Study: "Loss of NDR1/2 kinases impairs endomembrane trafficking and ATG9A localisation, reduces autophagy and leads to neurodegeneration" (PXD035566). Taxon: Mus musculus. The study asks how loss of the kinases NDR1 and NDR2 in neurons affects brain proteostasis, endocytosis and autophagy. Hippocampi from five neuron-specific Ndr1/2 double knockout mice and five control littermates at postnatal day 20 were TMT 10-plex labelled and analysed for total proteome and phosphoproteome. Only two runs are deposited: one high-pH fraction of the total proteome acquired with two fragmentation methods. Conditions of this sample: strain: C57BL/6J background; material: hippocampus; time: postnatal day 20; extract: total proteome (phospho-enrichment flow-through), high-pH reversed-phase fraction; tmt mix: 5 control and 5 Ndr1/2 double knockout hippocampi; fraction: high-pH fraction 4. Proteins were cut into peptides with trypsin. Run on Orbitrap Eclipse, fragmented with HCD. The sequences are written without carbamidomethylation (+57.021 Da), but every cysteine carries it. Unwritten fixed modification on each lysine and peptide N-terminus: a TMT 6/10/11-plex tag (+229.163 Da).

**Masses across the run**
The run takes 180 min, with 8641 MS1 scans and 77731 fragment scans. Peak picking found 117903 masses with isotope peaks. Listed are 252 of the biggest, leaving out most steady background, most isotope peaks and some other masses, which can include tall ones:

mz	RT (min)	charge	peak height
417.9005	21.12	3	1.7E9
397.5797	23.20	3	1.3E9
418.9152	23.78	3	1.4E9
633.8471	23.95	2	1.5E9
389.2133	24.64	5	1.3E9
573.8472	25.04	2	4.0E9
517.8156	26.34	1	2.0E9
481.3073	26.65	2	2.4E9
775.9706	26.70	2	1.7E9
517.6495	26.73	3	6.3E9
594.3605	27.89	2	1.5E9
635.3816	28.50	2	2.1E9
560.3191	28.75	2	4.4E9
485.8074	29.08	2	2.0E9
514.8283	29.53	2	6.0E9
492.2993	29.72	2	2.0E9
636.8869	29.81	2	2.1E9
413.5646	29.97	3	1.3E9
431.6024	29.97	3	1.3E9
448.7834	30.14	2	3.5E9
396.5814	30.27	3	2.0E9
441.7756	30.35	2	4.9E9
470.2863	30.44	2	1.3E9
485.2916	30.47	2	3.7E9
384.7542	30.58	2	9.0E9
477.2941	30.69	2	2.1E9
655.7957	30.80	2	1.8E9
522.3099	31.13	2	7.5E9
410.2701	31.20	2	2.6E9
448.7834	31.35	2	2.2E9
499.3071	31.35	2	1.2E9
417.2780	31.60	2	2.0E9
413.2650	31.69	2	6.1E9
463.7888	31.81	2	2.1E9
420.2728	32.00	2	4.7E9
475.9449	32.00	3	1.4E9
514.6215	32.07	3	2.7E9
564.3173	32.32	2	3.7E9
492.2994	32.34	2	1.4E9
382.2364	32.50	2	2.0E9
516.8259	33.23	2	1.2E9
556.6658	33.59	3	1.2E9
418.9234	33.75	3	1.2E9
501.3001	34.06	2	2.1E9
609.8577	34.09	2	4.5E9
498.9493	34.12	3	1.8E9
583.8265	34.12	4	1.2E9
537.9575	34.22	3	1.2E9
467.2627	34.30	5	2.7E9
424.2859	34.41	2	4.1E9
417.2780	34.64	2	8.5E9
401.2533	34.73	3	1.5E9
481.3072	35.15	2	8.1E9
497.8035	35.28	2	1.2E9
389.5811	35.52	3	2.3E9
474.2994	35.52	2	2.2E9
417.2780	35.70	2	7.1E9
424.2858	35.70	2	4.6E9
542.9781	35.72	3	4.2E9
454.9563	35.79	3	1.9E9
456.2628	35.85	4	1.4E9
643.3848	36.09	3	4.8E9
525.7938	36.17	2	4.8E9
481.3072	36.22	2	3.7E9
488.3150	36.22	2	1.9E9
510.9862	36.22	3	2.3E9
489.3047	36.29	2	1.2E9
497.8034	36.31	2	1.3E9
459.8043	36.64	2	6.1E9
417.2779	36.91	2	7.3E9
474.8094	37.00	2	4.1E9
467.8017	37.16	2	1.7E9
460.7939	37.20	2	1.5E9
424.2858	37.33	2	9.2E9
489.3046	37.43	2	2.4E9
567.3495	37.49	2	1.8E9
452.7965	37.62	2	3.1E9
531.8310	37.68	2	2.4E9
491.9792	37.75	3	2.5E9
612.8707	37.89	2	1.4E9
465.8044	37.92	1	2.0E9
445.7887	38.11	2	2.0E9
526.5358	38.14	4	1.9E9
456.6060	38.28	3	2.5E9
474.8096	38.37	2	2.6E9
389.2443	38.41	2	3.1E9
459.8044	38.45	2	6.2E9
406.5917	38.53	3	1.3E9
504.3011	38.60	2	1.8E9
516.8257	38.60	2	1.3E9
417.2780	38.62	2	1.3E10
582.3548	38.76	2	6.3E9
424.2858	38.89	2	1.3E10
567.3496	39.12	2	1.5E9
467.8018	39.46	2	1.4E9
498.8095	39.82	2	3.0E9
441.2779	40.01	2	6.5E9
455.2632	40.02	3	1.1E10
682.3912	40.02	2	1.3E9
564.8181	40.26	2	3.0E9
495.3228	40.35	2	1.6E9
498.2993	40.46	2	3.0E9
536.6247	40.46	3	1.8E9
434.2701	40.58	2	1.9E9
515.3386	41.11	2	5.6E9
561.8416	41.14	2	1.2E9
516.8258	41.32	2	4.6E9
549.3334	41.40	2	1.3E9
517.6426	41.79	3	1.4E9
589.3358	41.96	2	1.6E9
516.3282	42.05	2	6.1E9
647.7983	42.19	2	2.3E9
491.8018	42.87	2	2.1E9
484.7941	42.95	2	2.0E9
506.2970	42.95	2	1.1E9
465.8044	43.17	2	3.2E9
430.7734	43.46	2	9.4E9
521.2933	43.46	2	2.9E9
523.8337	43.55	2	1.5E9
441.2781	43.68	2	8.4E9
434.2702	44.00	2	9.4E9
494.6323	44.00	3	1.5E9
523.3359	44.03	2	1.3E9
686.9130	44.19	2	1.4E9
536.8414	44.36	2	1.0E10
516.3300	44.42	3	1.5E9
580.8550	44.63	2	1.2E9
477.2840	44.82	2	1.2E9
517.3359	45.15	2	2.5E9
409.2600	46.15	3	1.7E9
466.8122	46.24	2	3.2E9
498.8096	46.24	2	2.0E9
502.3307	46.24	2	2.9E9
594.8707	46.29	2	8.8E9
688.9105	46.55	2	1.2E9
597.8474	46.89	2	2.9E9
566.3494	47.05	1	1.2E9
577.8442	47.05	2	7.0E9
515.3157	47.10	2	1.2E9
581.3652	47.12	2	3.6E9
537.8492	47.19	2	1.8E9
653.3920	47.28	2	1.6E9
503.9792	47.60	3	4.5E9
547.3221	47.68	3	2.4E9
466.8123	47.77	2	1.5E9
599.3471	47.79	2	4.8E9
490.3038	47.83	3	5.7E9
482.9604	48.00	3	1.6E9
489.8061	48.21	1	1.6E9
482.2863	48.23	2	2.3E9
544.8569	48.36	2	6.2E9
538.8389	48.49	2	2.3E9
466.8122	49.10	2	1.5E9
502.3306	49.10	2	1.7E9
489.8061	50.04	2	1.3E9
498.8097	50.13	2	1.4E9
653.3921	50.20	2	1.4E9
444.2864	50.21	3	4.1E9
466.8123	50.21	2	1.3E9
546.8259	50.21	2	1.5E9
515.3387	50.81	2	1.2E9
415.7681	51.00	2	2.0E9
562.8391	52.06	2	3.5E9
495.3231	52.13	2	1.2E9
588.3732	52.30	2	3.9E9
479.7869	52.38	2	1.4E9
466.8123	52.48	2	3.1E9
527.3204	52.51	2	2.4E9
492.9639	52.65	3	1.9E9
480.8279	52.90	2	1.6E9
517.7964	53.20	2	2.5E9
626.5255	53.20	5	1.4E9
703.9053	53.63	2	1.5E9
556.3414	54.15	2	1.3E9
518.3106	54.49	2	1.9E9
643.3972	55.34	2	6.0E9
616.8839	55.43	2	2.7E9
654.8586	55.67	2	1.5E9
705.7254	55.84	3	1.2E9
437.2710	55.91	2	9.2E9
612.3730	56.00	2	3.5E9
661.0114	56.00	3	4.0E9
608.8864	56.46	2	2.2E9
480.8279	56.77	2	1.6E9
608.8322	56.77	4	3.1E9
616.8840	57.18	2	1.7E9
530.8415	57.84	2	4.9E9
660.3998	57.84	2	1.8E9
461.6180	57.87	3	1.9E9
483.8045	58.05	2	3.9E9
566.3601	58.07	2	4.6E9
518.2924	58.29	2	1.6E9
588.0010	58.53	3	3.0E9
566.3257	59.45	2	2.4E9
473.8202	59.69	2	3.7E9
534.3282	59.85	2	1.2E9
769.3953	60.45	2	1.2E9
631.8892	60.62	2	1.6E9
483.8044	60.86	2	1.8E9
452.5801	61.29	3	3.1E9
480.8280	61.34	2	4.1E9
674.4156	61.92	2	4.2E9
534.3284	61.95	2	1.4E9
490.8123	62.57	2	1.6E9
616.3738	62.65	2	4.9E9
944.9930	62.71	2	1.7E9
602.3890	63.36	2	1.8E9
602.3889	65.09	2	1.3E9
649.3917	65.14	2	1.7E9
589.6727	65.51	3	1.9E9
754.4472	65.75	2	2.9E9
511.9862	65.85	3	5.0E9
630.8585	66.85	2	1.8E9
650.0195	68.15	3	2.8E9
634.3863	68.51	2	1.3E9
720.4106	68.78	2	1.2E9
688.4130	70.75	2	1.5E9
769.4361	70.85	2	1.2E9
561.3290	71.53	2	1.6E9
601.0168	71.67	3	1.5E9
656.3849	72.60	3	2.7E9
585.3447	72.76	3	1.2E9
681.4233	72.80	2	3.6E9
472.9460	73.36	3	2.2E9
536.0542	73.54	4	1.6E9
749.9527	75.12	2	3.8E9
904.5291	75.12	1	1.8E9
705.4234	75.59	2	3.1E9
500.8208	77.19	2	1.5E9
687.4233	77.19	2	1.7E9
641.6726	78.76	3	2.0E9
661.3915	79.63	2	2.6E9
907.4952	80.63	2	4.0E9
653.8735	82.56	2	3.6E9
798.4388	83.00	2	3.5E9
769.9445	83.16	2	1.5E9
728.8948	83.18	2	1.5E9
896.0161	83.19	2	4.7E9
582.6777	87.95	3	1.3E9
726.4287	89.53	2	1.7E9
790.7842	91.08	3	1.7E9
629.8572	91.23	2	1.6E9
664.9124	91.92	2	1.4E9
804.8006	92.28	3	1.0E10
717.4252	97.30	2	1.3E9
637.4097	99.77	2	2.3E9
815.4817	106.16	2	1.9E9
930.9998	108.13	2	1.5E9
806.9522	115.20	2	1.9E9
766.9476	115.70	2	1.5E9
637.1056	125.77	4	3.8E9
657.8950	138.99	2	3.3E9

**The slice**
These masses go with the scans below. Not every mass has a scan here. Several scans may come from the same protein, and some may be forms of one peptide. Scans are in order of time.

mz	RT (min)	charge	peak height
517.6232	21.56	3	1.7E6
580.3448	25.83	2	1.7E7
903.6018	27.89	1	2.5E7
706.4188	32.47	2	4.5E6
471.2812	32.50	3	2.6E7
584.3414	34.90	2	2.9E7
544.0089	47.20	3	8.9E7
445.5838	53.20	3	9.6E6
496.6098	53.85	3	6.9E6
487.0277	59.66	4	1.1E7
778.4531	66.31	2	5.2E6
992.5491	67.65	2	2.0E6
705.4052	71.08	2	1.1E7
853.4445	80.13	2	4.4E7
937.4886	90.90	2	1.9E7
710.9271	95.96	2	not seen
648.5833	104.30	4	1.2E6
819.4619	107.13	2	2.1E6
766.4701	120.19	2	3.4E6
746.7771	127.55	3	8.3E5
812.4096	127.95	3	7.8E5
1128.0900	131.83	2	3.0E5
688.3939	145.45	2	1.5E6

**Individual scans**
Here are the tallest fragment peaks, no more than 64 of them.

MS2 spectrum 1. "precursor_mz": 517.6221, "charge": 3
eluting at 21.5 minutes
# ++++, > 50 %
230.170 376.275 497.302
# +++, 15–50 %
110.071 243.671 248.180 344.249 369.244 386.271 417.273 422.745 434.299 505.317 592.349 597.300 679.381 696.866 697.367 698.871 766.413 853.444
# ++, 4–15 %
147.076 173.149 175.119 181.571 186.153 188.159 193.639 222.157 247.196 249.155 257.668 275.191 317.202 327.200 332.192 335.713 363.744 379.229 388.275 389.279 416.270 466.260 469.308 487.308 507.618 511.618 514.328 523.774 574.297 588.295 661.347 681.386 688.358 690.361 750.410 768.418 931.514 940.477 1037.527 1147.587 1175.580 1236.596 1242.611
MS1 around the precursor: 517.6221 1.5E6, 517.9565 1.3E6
Peak identities:
  376.275 y1 +K
  505.317 y2 +E
  592.349 y3 +S
  679.381 y4 +S
  766.413 y5 +S
  853.444 y6 +S
  940.477 y7 +S
  1037.527 y8 +P
  386.271 b1 +R
  193.639 b1++
  514.328 b2 +Q
  257.668 b2++
  523.774 b8++
  1175.580 b9 +E
  588.295 b9++
  487.308 y2-H2O
  1147.587 y9-H2O
  574.297 y9-H2O++
  497.302 b2-NH3
  249.155 b2-NH3++
  681.386 b4-NH3
  768.418 b5-NH3
  511.618 prec-H2O+++
  230.170 tag ion
Proposed peptides:
- RQPSSSSSEK (99%)
Source protein: Voltage-dependent N-type calcium channel subunit alpha-1B (Cacna1b, O55017)

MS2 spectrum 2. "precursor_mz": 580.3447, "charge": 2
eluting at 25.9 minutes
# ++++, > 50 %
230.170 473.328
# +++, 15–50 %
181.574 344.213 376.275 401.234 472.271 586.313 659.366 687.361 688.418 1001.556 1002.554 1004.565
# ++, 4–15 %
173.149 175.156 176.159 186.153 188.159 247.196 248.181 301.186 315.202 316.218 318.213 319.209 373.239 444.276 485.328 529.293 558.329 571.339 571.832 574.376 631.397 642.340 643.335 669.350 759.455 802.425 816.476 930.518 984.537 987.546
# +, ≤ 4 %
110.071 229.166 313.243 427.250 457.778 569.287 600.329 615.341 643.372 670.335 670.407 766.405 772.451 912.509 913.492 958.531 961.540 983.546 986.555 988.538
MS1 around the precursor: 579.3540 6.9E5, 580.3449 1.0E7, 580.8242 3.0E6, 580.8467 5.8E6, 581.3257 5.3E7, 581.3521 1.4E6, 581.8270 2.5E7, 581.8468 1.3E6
Peak identities:
  376.275 y1 +K
  473.328 y2 +P
  574.376 y3 +T
  631.397 y4 +G
  688.418 y5 +G
  759.455 y6 +A
  816.476 y7 +G
  344.213 b1 +N
  401.234 b2 +G
  472.271 b3 +A
  529.293 b4 +G
  586.313 b5 +G
  687.361 b6 +T
  670.407 y5-H2O
  569.287 b5-NH3
  669.350 b6-H2O
  670.335 b6-NH3
  766.405 b7-H2O
  316.218 a1
  373.239 a2
  444.276 a3
  659.366 a6
  571.339 prec-H2O++
  571.832 prec-NH3++
  230.170 tag ion
Proposed peptides:
- NGAGGTPK (99%)
Source protein: Sphingomyelin phosphodiesterase 3 (Smpd3, Q9JJY3)

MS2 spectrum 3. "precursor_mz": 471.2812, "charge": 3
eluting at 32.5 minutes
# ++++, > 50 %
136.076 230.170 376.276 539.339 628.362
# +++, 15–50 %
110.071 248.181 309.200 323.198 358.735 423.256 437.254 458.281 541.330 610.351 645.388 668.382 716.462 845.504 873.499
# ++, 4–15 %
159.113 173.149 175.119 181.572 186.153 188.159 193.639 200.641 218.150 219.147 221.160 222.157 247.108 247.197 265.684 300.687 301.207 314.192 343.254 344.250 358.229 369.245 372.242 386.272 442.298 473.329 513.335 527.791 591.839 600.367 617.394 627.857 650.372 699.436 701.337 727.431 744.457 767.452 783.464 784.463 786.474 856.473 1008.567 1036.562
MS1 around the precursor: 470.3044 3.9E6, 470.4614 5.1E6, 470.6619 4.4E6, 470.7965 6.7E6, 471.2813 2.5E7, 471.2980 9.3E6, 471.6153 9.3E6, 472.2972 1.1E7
Peak identities:
  376.276 y1 +K
  539.339 y2 +Y
  668.382 y3 +E
  767.452 y4 +V
  386.272 b1 +R
  193.639 b1++
  645.388 b4 +TAS
  323.198 b4++
  744.457 b5 +V
  873.499 b6 +E
  437.254 b6++
  1036.562 b7 +Y
  650.372 y3-H2O
  541.330 b3-NH3
  628.362 b4-NH3
  314.192 b4-H2O++
  727.431 b5-NH3
  856.473 b6-NH3
  617.394 a4
  716.462 a5
  845.504 a6
  1008.567 a7
  136.076 immonium Y
  230.170 tag ion
Proposed peptides:
- RTASVEYK (99%)
Source protein: Sphingomyelin phosphodiesterase 3 (Smpd3, Q9JJY3)

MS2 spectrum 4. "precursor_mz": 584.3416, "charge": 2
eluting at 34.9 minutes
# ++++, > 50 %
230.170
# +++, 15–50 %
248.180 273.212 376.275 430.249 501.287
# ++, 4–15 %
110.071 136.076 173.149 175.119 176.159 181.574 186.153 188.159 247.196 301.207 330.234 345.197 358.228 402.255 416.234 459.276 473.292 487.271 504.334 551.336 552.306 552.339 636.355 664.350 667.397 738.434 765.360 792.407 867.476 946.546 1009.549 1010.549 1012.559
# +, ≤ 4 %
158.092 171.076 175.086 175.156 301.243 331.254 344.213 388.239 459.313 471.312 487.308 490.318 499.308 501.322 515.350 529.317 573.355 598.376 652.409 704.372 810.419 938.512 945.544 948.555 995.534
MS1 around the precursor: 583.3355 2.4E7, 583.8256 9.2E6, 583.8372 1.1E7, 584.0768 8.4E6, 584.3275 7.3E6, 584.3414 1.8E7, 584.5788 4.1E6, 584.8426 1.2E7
Peak identities: -
Proposed peptides: unknown

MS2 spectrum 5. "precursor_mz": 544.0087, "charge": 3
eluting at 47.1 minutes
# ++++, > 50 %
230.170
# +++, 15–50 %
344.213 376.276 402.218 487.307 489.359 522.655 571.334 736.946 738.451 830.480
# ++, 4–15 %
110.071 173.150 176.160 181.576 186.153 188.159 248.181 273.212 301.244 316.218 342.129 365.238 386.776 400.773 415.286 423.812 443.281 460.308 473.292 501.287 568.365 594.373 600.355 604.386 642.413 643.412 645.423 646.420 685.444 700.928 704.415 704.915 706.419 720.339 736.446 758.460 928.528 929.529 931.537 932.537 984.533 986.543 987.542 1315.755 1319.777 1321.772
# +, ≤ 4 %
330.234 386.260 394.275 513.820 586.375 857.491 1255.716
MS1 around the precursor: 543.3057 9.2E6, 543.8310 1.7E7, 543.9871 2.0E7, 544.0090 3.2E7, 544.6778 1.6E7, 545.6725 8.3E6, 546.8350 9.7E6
Peak identities:
  376.276 y1 +K
  489.359 y2 +I
  604.386 y3 +D
  830.480 y5 +PE
  594.373 y6++ +K
  344.213 b1 +N
  443.281 b2 +V
  400.773 b3++ +K
  513.820 b5++ +PE
  571.334 b6++ +D
  586.375 y3-H2O
  316.218 a1
  415.286 a2
  342.129 int(PED)
  230.170 tag ion
Proposed peptides:
- NVKPEDIK (99%)
Source protein: Mitochondrial-processing peptidase subunit alpha (Pmpca, Q9DC61)

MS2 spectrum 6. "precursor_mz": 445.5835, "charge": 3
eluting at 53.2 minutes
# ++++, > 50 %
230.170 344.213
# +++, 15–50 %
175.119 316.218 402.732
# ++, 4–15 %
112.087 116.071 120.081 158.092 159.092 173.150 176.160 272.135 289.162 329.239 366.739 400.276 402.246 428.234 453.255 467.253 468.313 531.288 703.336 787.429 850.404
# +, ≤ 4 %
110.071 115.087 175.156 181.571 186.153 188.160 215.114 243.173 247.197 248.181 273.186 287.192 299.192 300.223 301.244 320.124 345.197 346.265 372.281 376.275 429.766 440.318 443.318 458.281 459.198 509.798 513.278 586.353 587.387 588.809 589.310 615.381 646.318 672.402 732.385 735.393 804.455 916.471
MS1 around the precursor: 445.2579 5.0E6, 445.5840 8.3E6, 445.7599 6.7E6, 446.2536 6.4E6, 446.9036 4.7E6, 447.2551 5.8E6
Peak identities:
  175.119 y1 +R
  289.162 y3 +GG
  402.246 y4 +L
  531.288 y5 +E
  646.318 y6 +D
  703.336 y7 +G
  850.404 y8 +F
  329.239 b1 +V
  243.173 b2++ +R
  804.455 b5 +FGD
  402.732 b5++
  467.253 b6++ +E
  158.092 y1-NH3
  215.114 y2-NH3
  272.135 y3-NH3
  513.278 y5-H2O
  468.313 b2-NH3
  615.381 b3-NH3
  672.402 b4-NH3
  787.429 b5-NH3
  916.471 b6-NH3
  301.244 a1
  320.124 int(FGD)
  112.087 immonium R-NH3
  120.081 immonium F
  230.170 tag ion
Proposed peptides:
- VRFGDELGGR (99%)
Source protein: Voltage-dependent N-type calcium channel subunit alpha-1B (Cacna1b, O55017)

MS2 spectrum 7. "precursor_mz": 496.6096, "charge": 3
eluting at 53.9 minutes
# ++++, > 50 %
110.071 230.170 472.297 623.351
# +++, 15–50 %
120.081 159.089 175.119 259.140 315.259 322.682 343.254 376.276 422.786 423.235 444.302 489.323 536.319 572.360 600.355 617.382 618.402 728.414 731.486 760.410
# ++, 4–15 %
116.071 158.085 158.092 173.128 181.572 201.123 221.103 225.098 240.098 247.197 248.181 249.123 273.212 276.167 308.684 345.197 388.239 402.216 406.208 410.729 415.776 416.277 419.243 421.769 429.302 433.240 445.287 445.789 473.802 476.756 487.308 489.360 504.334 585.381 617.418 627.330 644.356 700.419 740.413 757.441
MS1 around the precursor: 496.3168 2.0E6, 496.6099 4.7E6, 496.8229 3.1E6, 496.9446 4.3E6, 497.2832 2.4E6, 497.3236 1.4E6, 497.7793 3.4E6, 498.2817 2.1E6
Peak identities:
  175.119 y1 +R
  276.167 y2 +T
  423.235 y3 +F
  536.319 y4 +L
  623.351 y5 +S
  760.410 y6 +H
  343.254 b1 +L
  472.297 b2 +E
  600.355 b3 +Q
  728.414 b4 +Q
  433.240 b5++ +H
  476.756 b6++ +S
  158.092 y1-NH3
  259.140 y2-NH3
  406.208 y3-NH3
  315.259 a1
  444.302 a2
  572.360 a3
  700.419 a4
  173.128 int(SL-CO)
  201.123 int(SL)
  225.098 int(HS)
  249.123 int(FT)
  110.071 immonium H
  120.081 immonium F
  230.170 tag ion
Proposed peptides:
- LEQQHSLFTR (99%)
Source protein: Sphingomyelin phosphodiesterase 3 (Smpd3, Q9JJY3)

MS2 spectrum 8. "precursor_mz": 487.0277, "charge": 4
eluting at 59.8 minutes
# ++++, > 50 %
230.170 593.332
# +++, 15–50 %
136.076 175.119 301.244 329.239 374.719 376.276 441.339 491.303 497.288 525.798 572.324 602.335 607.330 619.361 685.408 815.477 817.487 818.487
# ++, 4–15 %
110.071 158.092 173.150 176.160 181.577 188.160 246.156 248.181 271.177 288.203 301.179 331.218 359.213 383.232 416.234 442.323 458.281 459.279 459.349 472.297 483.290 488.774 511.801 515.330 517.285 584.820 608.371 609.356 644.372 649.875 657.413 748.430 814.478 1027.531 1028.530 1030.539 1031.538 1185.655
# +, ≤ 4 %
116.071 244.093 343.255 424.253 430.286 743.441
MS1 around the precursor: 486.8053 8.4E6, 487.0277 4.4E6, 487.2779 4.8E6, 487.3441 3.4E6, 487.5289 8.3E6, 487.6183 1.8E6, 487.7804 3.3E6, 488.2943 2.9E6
Peak identities:
  376.276 y1 +K
  491.303 y2 +D
  246.156 y2++
  619.361 y3 +Q
  359.213 b1 +E
  472.297 b2 +L
  609.356 b3 +H
  383.232 b4++ +R
  497.288 b6++ +VE
  525.798 b7++ +G
  607.330 b8++ +Y
  602.335 y3-NH3
  301.179 y3-H2O++
  748.430 b4-NH3
  374.719 b4-NH3++
  424.253 b5-NH3++
  488.774 b6-NH3++
  517.285 b7-NH3++
  331.218 a1
  110.071 immonium H
  136.076 immonium Y
  230.170 tag ion
Proposed peptides:
- ELHRVEGYIQDK (99%)
Source protein: Oxysterol-binding protein-related protein 2 (Osbpl2, Q8BX94)

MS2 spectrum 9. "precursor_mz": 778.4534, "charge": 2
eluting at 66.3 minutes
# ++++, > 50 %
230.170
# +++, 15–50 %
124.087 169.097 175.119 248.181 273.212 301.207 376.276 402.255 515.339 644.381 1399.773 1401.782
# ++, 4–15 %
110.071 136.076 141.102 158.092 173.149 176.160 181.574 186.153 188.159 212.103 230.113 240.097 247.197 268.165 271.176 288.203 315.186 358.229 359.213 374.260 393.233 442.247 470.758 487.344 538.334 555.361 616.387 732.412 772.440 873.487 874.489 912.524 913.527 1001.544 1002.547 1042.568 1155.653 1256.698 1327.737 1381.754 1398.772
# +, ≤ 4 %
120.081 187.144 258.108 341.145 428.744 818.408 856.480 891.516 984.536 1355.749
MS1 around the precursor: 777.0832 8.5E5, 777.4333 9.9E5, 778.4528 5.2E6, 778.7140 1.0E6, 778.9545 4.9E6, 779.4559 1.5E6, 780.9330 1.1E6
Peak identities:
  175.119 y1 +R
  288.203 y2 +L
  555.361 y5 +PAV
  912.524 y8 +QTQ
  301.207 b1 +A
  402.255 b2 +T
  515.339 b3 +L
  644.381 b4 +E
  772.440 b5 +Q
  873.487 b6 +T
  1001.544 b7 +Q
  158.092 y1-NH3
  271.176 y2-NH3
  538.334 y5-NH3
  273.212 a1
  374.260 a2
  487.344 a3
  616.387 a4
  268.165 int(PAV)
  230.170 tag ion
  874.489 b6 iso1
Proposed peptides:
- ATLEQTQPAVLR (99%)
Source protein: Voltage-dependent N-type calcium channel subunit alpha-1B (Cacna1b, O55017)

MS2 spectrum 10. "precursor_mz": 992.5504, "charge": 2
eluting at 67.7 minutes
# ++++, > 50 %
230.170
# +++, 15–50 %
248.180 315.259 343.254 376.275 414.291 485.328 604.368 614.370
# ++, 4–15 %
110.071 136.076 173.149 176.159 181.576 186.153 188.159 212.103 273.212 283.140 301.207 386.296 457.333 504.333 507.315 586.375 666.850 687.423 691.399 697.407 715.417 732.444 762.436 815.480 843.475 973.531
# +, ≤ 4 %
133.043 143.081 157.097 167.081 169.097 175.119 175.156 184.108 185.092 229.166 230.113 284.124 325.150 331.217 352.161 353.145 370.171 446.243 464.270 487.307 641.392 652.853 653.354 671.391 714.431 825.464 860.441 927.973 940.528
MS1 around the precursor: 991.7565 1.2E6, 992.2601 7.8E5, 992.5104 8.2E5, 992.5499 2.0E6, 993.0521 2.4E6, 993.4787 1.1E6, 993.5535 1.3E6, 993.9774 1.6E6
Peak identities:
  376.275 y1 +K
  507.315 y2 +M
  604.368 y3 +P
  691.399 y4 +S
  762.436 y5 +A
  973.531 y7 +PN
  343.254 b1 +L
  414.291 b2 +A
  485.328 b3 +A
  614.370 b4 +E
  715.417 b5 +T
  843.475 b6 +Q
  940.528 b7 +P
  697.407 b5-H2O
  825.464 b6-H2O
  315.259 a1
  386.296 a2
  457.333 a3
  586.375 a4
  687.423 a5
  815.480 a6
  143.081 int(AA)
  157.097 int(SP-CO)
  167.081 int(SP-H2O)
  169.097 int(PA)
  184.108 int(PN-CO)
  185.092 int(SP)
  212.103 int(PN)
  230.113 int(TQ)
  283.140 int(APN)
  370.171 int(PNAS)
  230.170 tag ion
Proposed peptides:
- LAAETQPAPNASPMK (99%)
Source protein: Voltage-dependent N-type calcium channel subunit alpha-1B (Cacna1b, O55017)

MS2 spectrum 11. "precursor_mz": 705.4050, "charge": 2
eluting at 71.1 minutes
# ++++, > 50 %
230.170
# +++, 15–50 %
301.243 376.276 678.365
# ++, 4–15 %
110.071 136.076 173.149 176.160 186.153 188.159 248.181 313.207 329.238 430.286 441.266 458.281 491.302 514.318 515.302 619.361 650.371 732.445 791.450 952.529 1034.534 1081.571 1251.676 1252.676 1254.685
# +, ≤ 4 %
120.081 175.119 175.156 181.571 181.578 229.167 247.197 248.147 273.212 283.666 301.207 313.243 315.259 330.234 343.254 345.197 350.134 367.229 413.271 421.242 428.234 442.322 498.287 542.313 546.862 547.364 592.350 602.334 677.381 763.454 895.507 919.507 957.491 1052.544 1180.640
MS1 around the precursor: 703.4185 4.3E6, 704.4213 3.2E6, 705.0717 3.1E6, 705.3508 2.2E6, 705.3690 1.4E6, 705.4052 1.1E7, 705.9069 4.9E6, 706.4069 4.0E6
Against scan 8, this peptide measures about 535.29 Da lighter. Shared peaks include that scan's y1, y2 and y3.
Peak identities:
  376.276 y1 +K
  491.302 y2 +D
  619.361 y3 +Q
  732.445 y4 +I
  895.507 y5 +Y
  952.529 y6 +G
  1081.571 y7 +E
  329.238 b1 +V
  458.281 b2 +E
  515.302 b3 +G
  678.365 b4 +Y
  791.450 b5 +I
  919.507 b6 +Q
  1034.534 b7 +D
  602.334 y3-NH3
  301.243 a1
  430.286 a2
  650.371 a4
  763.454 a5
  350.134 int(EGY)
  136.076 immonium Y
  230.170 tag ion
Proposed peptides:
- VEGYIQDK (99%)
Source protein: Oxysterol-binding protein-related protein 2 (Osbpl2, Q8BX94) (or a close relative)

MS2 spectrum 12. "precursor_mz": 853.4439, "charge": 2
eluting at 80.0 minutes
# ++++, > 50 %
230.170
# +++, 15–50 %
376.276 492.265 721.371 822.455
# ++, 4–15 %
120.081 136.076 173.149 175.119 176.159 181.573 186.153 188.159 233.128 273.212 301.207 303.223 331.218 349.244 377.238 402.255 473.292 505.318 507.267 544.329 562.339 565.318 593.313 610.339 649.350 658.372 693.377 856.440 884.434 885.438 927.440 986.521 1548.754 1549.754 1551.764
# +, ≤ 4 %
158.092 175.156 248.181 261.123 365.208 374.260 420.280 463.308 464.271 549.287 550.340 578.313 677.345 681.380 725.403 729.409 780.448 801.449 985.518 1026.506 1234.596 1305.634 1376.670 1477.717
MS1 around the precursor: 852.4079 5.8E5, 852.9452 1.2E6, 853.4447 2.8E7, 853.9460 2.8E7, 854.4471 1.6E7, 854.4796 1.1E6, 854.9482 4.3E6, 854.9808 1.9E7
Peak identities:
  175.119 y1 +R
  507.267 y4 +NAF
  331.218 b1 +T
  402.255 b2 +A
  473.292 b3 +A
  544.329 b4 +A
  658.372 b5 +N
  729.409 b6 +A
  158.092 y1-NH3
  303.223 a1
  374.260 a2
  120.081 immonium F
  230.170 tag ion
Proposed peptides:
- TAAANAAAGAAENAFR (90%)
Source protein: Secretory carrier-associated membrane protein 3 (Scamp3, O35609)
Likely co-fragmented peptide: AYGGAYDVMSSK (2+), giving y1 376.276, y2 463.308, b2 464.271, y3 550.340, b4 578.313, b5 649.350, y4 681.380, y5 780.448, b7 927.440, b8 1026.506

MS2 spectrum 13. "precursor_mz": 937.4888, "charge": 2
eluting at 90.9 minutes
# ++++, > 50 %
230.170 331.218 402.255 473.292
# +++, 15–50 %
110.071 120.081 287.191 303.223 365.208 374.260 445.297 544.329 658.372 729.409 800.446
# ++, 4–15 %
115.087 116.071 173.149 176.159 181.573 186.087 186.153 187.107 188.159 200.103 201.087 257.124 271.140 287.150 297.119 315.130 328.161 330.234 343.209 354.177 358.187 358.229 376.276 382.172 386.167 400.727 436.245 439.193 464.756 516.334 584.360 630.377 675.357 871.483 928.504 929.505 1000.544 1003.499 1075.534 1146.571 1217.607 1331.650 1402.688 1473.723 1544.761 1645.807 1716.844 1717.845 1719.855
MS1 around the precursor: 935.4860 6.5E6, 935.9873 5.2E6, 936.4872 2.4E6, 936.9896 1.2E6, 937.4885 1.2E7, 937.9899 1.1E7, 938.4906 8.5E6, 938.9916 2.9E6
Compared with scan 12, the neutral mass is about 168.09 Da heavier. The peaks in common include scan 12's b1, b2, b3, b4, b5 and b6. Moved by the same mass: that scan's y1 to 343.209 (y3 here), y4 to 675.357 (y6 here).
Peak identities:
  116.071 y1 +P
  187.107 y2 +A
  343.209 y3 +R
  675.357 y6 +NAF
  1003.499 y10
  331.218 b1 +T
  402.255 b2 +A
  473.292 b3 +A
  544.329 b4 +A
  658.372 b5 +N
  729.409 b6 +A
  800.446 b7 +A
  871.483 b8 +A
  928.504 b9 +G
  303.223 a1
  374.260 a2
  445.297 a3
  516.334 a4
  630.377 a5
  186.087 int(AN)
  200.103 int(AAG)
  201.087 int(AE)
  257.124 int(AAN)
  271.140 int(AAAG)
  297.119 int(AEN-H2O)
  315.130 int(AEN)
  328.161 int(AAAN)
  386.167 int(AAEN)
  120.081 immonium F
  230.170 tag ion
  929.505 b9 iso1
Proposed peptides:
- TAAANAAAGAAENAFRAP (99%)
Source protein: Secretory carrier-associated membrane protein 3 (Scamp3, O35609)

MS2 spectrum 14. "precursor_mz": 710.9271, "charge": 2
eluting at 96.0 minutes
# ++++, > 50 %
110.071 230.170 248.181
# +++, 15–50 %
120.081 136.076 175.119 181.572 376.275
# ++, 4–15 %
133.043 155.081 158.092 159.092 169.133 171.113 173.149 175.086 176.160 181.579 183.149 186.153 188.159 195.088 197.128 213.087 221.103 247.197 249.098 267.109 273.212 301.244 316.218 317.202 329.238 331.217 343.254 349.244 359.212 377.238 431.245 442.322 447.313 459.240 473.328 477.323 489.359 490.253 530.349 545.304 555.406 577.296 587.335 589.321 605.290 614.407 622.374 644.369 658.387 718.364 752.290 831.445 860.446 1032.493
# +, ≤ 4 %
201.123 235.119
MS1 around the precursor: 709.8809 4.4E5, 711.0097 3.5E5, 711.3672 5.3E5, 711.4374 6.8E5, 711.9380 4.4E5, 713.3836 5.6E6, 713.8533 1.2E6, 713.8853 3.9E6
Peak identities:
  376.275 y1 +K
  477.323 y2 +T
  359.212 b1 +E
  490.253 b2 +M
  589.321 b3 +V
  718.364 b4 +E
  831.445 b5 +I
  331.217 a1
  230.170 tag ion
Proposed peptides:
- EMVEIITK (90%)
Source protein: Mitochondrial-processing peptidase subunit alpha (Pmpca, Q9DC61)

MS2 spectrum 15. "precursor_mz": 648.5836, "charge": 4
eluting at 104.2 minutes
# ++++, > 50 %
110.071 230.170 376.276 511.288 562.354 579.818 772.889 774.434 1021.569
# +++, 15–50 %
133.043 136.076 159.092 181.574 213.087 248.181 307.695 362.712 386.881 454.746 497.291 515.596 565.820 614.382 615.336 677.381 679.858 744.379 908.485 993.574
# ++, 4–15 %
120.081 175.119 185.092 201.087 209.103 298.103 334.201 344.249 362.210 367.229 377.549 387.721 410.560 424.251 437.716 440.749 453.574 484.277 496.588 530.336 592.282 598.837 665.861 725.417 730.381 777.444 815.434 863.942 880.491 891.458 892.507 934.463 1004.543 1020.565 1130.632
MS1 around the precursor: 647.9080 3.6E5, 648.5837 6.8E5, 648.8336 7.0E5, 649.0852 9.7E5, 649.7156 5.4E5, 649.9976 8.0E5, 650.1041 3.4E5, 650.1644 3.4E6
Peak identities:
  376.276 y1 +K
  562.354 y2 +W
  677.381 y3 +D
  774.434 y4 +P
  387.721 y4++
  934.463 y5 +C
  614.382 b3 +RID
  307.695 b3++
  777.444 b4 +Y
  908.485 b5 +M
  454.746 b5++
  1021.569 b6 +L
  511.288 b6++
  579.818 b7++ +H
  386.881 b7+++
  615.336 b8++ +A
  410.560 b8+++
  679.858 b9++ +E
  453.574 b9+++
  744.379 b10++ +E
  496.588 b10+++
  772.889 b11++ +G
  515.596 b11+++
  891.458 b5-NH3
  1004.543 b6-NH3
  880.491 a5
  993.574 a6
  185.092 int(PD-CO)
  201.087 int(AE)
  209.103 int(HA)
  213.087 int(PD)
  110.071 immonium H
  133.043 immonium C(cam)
  136.076 immonium Y
  159.092 immonium W
  230.170 tag ion
Proposed peptides:
- RIDYMLHAEEGLCPDWK (99%)
Source protein: Sphingomyelin phosphodiesterase 3 (Smpd3, Q9JJY3)

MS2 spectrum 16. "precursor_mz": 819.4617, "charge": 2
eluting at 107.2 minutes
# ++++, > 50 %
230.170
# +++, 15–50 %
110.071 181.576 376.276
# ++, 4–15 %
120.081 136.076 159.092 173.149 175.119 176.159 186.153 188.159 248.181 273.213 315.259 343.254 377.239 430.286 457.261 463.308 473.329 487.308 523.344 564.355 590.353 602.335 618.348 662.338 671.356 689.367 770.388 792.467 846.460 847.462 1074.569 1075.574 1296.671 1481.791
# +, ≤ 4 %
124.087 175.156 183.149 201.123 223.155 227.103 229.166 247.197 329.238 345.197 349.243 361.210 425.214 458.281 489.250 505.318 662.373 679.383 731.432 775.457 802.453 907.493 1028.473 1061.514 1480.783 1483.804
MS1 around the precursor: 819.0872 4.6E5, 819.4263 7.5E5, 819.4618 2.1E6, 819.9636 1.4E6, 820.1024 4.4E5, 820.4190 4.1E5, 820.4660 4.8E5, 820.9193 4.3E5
Peak identities:
  376.276 y1 +K
  463.308 y2 +S
  564.355 y3 +T
  679.383 y4 +D
  792.467 y5 +L
  907.493 y6 +D
  343.254 b1 +I
  430.286 b2 +S
  487.308 b3 +G
  618.348 b4 +M
  731.432 b5 +I
  846.460 b6 +D
  1074.569 b8 +LD
  315.259 a1
  590.353 a4
  230.170 tag ion
  1075.574 b8 iso1
Proposed peptides:
- ISGMIDLDTSK (99%)
Source protein: Oxysterol-binding protein-related protein 2 (Osbpl2, Q8BX94)

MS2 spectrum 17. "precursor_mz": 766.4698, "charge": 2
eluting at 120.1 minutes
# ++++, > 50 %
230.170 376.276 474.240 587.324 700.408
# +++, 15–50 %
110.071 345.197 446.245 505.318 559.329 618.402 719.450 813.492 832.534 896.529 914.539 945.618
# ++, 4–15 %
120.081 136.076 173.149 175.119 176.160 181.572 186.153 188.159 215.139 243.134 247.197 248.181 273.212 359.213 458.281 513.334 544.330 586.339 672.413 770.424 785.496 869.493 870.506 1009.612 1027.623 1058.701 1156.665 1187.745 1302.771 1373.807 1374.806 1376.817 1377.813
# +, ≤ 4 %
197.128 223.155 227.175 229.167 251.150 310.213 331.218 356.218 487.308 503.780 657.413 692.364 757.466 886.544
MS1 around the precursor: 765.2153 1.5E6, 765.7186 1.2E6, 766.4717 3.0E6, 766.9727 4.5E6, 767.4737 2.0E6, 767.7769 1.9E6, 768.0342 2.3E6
Peak identities:
  376.276 y1 +K
  505.318 y2 +E
  618.402 y3 +L
  719.450 y4 +T
  832.534 y5 +L
  945.618 y6 +L
  1058.701 y7 +I
  1187.745 y8 +E
  345.197 b1 +D
  474.240 b2 +E
  587.324 b3 +I
  700.408 b4 +L
  813.492 b5 +L
  914.539 b6 +T
  1027.623 b7 +L
  1156.665 b8 +E
  487.308 y2-H2O
  896.529 b6-H2O
  1009.612 b7-H2O
  446.245 a2
  559.329 a3
  672.413 a4
  785.496 a5
  886.544 a6
  757.466 prec-H2O++
  197.128 int(LT-H2O)
  215.139 int(LT)
  227.175 int(IL)
  243.134 int(EI)
  356.218 int(EIL)
  230.170 tag ion
Proposed peptides:
- DEILLTLEK (99%)
Source protein: Mitochondrial-processing peptidase subunit alpha (Pmpca, Q9DC61)

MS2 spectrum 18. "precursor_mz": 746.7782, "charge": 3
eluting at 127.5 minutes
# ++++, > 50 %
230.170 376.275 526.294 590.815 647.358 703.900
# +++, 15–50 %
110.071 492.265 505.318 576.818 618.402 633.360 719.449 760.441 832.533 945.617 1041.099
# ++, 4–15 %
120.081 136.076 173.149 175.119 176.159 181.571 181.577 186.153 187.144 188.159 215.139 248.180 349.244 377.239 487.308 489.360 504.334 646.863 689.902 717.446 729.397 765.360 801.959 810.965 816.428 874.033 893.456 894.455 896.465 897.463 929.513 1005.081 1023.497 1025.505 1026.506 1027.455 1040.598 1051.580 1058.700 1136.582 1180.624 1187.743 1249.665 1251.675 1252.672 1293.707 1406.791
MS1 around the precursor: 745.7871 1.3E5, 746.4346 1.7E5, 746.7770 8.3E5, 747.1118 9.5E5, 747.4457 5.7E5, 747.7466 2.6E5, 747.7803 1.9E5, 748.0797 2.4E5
Compared with scan 17, this peptide measures about 706.39 Da heavier. The peaks in common include scan 17's y1, y2, y3, y4, y5, y6, y7 and y8. Moved by the same mass: scan 17's b1 to 1051.580 (b5 here), b2 to 1180.624 (b6 here), b3 to 1293.707 (b7 here), b4 to 1406.791 (b8 here).
Peak identities:
  376.275 y1 +K
  505.318 y2 +E
  618.402 y3 +L
  719.449 y4 +T
  832.533 y5 +L
  945.617 y6 +L
  1058.700 y7 +I
  1187.743 y8 +E
  874.033 y11++ +SKD
  377.239 b1 +F
  492.265 b2 +D
  1051.580 b5 +SKD
  526.294 b5++
  1180.624 b6 +E
  590.815 b6++
  1293.707 b7 +I
  647.358 b7++
  1406.791 b8 +L
  703.900 b8++
  760.441 b9++ +L
  810.965 b10++ +T
  487.308 y2-H2O
  801.959 b10-H2O++
  349.244 a1
  187.144 int(LT-CO)
  215.139 int(LT)
  120.081 immonium F
  230.170 tag ion
Proposed peptides:
- FDSKDEILLTLEK (99%)
Source protein: Mitochondrial-processing peptidase subunit alpha (Pmpca, Q9DC61)

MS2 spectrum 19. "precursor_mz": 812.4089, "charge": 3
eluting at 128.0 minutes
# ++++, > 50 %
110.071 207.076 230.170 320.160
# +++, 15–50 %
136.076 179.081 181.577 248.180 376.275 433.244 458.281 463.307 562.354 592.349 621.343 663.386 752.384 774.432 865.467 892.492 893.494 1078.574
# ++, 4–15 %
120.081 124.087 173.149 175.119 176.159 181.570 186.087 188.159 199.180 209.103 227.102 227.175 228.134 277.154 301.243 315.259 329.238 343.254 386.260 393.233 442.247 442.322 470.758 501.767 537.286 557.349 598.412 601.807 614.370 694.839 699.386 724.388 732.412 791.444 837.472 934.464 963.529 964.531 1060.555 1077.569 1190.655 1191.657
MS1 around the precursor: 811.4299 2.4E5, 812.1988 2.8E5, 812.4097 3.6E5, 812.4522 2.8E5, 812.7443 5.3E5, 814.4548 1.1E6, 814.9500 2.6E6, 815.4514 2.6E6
Compared with scan 15, the neutral mass is about 156.10 Da lighter. The peaks in common include scan 15's y1, y2, y4 and y5. Shifted by that mass, divided by the ion's charge: that scan's b3 to 458.281 (b2 here), b4 to 621.343 (b3 here), b5 to 752.384 (b4 here), b6 to 865.467 (b5 here), b7++ to 501.767 (b6++ here).
Peak identities:
  376.275 y1 +K
  562.354 y2 +W
  774.432 y4 +PD
  934.464 y5 +C
  343.254 b1 +I
  458.281 b2 +D
  621.343 b3 +Y
  752.384 b4 +M
  865.467 b5 +L
  501.767 b6++ +H
  537.286 b7++ +A
  601.807 b8++ +E
  694.839 b10++ +EG
  315.259 a1
  724.388 a4
  837.472 a5
  110.071 immonium H
  136.076 immonium Y
  230.170 tag ion
Proposed peptides:
- IDYMLHAEEGLCPDWK (99%)
Source protein: Sphingomyelin phosphodiesterase 3 (Smpd3, Q9JJY3)

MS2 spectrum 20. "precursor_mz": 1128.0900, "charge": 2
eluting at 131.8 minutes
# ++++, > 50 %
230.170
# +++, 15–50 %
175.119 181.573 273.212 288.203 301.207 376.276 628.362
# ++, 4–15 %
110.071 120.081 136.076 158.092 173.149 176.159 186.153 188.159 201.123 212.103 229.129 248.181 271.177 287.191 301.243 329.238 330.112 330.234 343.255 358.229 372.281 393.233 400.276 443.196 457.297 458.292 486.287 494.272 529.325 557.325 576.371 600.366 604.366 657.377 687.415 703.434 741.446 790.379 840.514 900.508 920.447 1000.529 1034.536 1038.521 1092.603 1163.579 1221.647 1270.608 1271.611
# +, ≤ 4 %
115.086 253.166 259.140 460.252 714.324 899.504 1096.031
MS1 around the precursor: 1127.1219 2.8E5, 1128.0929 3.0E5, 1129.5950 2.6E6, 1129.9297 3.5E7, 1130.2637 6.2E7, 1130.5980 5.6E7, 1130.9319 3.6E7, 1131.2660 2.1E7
Peak identities:
  175.119 y1 +R
  687.415 y6
  1092.603 y9 +YLE
  1221.647 y10 +E
  301.207 b1 +A
  400.276 b2 +V
  457.297 b3 +G
  604.366 b4 +F
  703.434 b5 +V
  1034.536 b8 +SED
  1163.579 b9 +E
  158.092 y1-NH3
  259.140 y2-NH3
  273.212 a1
  372.281 a2
  576.371 a4
  120.081 immonium F
  136.076 immonium Y
  230.170 tag ion
Proposed peptides:
- AVGFVSEDEYLEIQGITR (99%)
Source protein: Neurotrimin (Ntm, Q99PJ0)

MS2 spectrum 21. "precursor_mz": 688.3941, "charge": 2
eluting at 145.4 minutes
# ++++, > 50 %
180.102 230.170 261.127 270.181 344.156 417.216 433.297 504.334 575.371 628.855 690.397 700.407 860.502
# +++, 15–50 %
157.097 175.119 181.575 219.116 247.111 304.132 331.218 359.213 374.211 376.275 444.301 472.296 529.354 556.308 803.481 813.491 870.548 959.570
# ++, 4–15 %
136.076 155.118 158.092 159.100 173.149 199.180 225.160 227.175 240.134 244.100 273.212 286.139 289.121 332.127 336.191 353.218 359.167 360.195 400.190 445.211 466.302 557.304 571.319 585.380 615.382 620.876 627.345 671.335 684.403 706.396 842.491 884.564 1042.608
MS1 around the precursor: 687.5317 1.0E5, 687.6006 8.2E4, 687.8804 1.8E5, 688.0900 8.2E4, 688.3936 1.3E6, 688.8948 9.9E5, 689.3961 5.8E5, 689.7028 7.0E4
Peak identities: -
Proposed peptides: unassigned

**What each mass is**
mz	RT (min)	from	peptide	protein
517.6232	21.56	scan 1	RQPSSSSSEK	Cacna1b
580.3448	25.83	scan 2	NGAGGTPK	Smpd3
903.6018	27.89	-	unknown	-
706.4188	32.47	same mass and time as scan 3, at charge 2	RTASVEYK	Smpd3
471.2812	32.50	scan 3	RTASVEYK	Smpd3
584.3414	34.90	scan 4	unknown	-
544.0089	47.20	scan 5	NVKPEDIK	Pmpca
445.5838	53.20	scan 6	VRFGDELGGR	Cacna1b
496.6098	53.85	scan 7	LEQQHSLFTR	Smpd3
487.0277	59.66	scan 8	ELHRVEGYIQDK	Osbpl2
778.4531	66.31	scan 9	ATLEQTQPAVLR	Cacna1b
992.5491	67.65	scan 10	LAAETQPAPNASPMK	Cacna1b
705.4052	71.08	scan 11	VEGYIQDK	Osbpl2 (or a close relative)
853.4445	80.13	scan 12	TAAANAAAGAAENAFR	Scamp3
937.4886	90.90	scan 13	TAAANAAAGAAENAFRAP	Scamp3
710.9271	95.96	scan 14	EMVEIITK	Pmpca
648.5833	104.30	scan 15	RIDYMLHAEEGLCPDWK	Smpd3
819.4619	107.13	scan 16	ISGMIDLDTSK	Osbpl2
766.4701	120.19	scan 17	DEILLTLEK	Pmpca
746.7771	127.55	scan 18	FDSKDEILLTLEK	Pmpca
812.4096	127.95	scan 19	IDYMLHAEEGLCPDWK	Smpd3
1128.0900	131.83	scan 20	AVGFVSEDEYLEIQGITR	Ntm
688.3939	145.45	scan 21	unknown	-

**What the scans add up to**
- Scans 1, 6, 9 and 10: 4 peptides of Voltage-dependent N-type calcium channel subunit alpha-1B (Cacna1b, O55017). These scans cover residues 2-11, 1886-1897, 1996-2010 and 2103-2112 of its 2327 residues.
- Scans 2, 3, 7, 15 and 19: 5 peptides of Sphingomyelin phosphodiesterase 3 (Smpd3, Q9JJY3). These scans cover residues 205-212, 267-274, 520-529 and 605-621 of its 655 residues.
- Scans 5, 14, 17 and 18: 4 peptides of Mitochondrial-processing peptidase subunit alpha (Pmpca, Q9DC61). These scans cover residues 122-134, 402-409 and 470-477 of its 524 residues.
- Scans 8, 11 and 16: 3 peptides of Oxysterol-binding protein-related protein 2 (Osbpl2, Q8BX94). These scans cover residues 30-40 and 279-290 of its 484 residues. 1 of the peptides could also come from a close relative.
- Scans 12 and 13: 2 peptides of Secretory carrier-associated membrane protein 3 (Scamp3, O35609). These scans cover residues 332-349 of its 349 residues.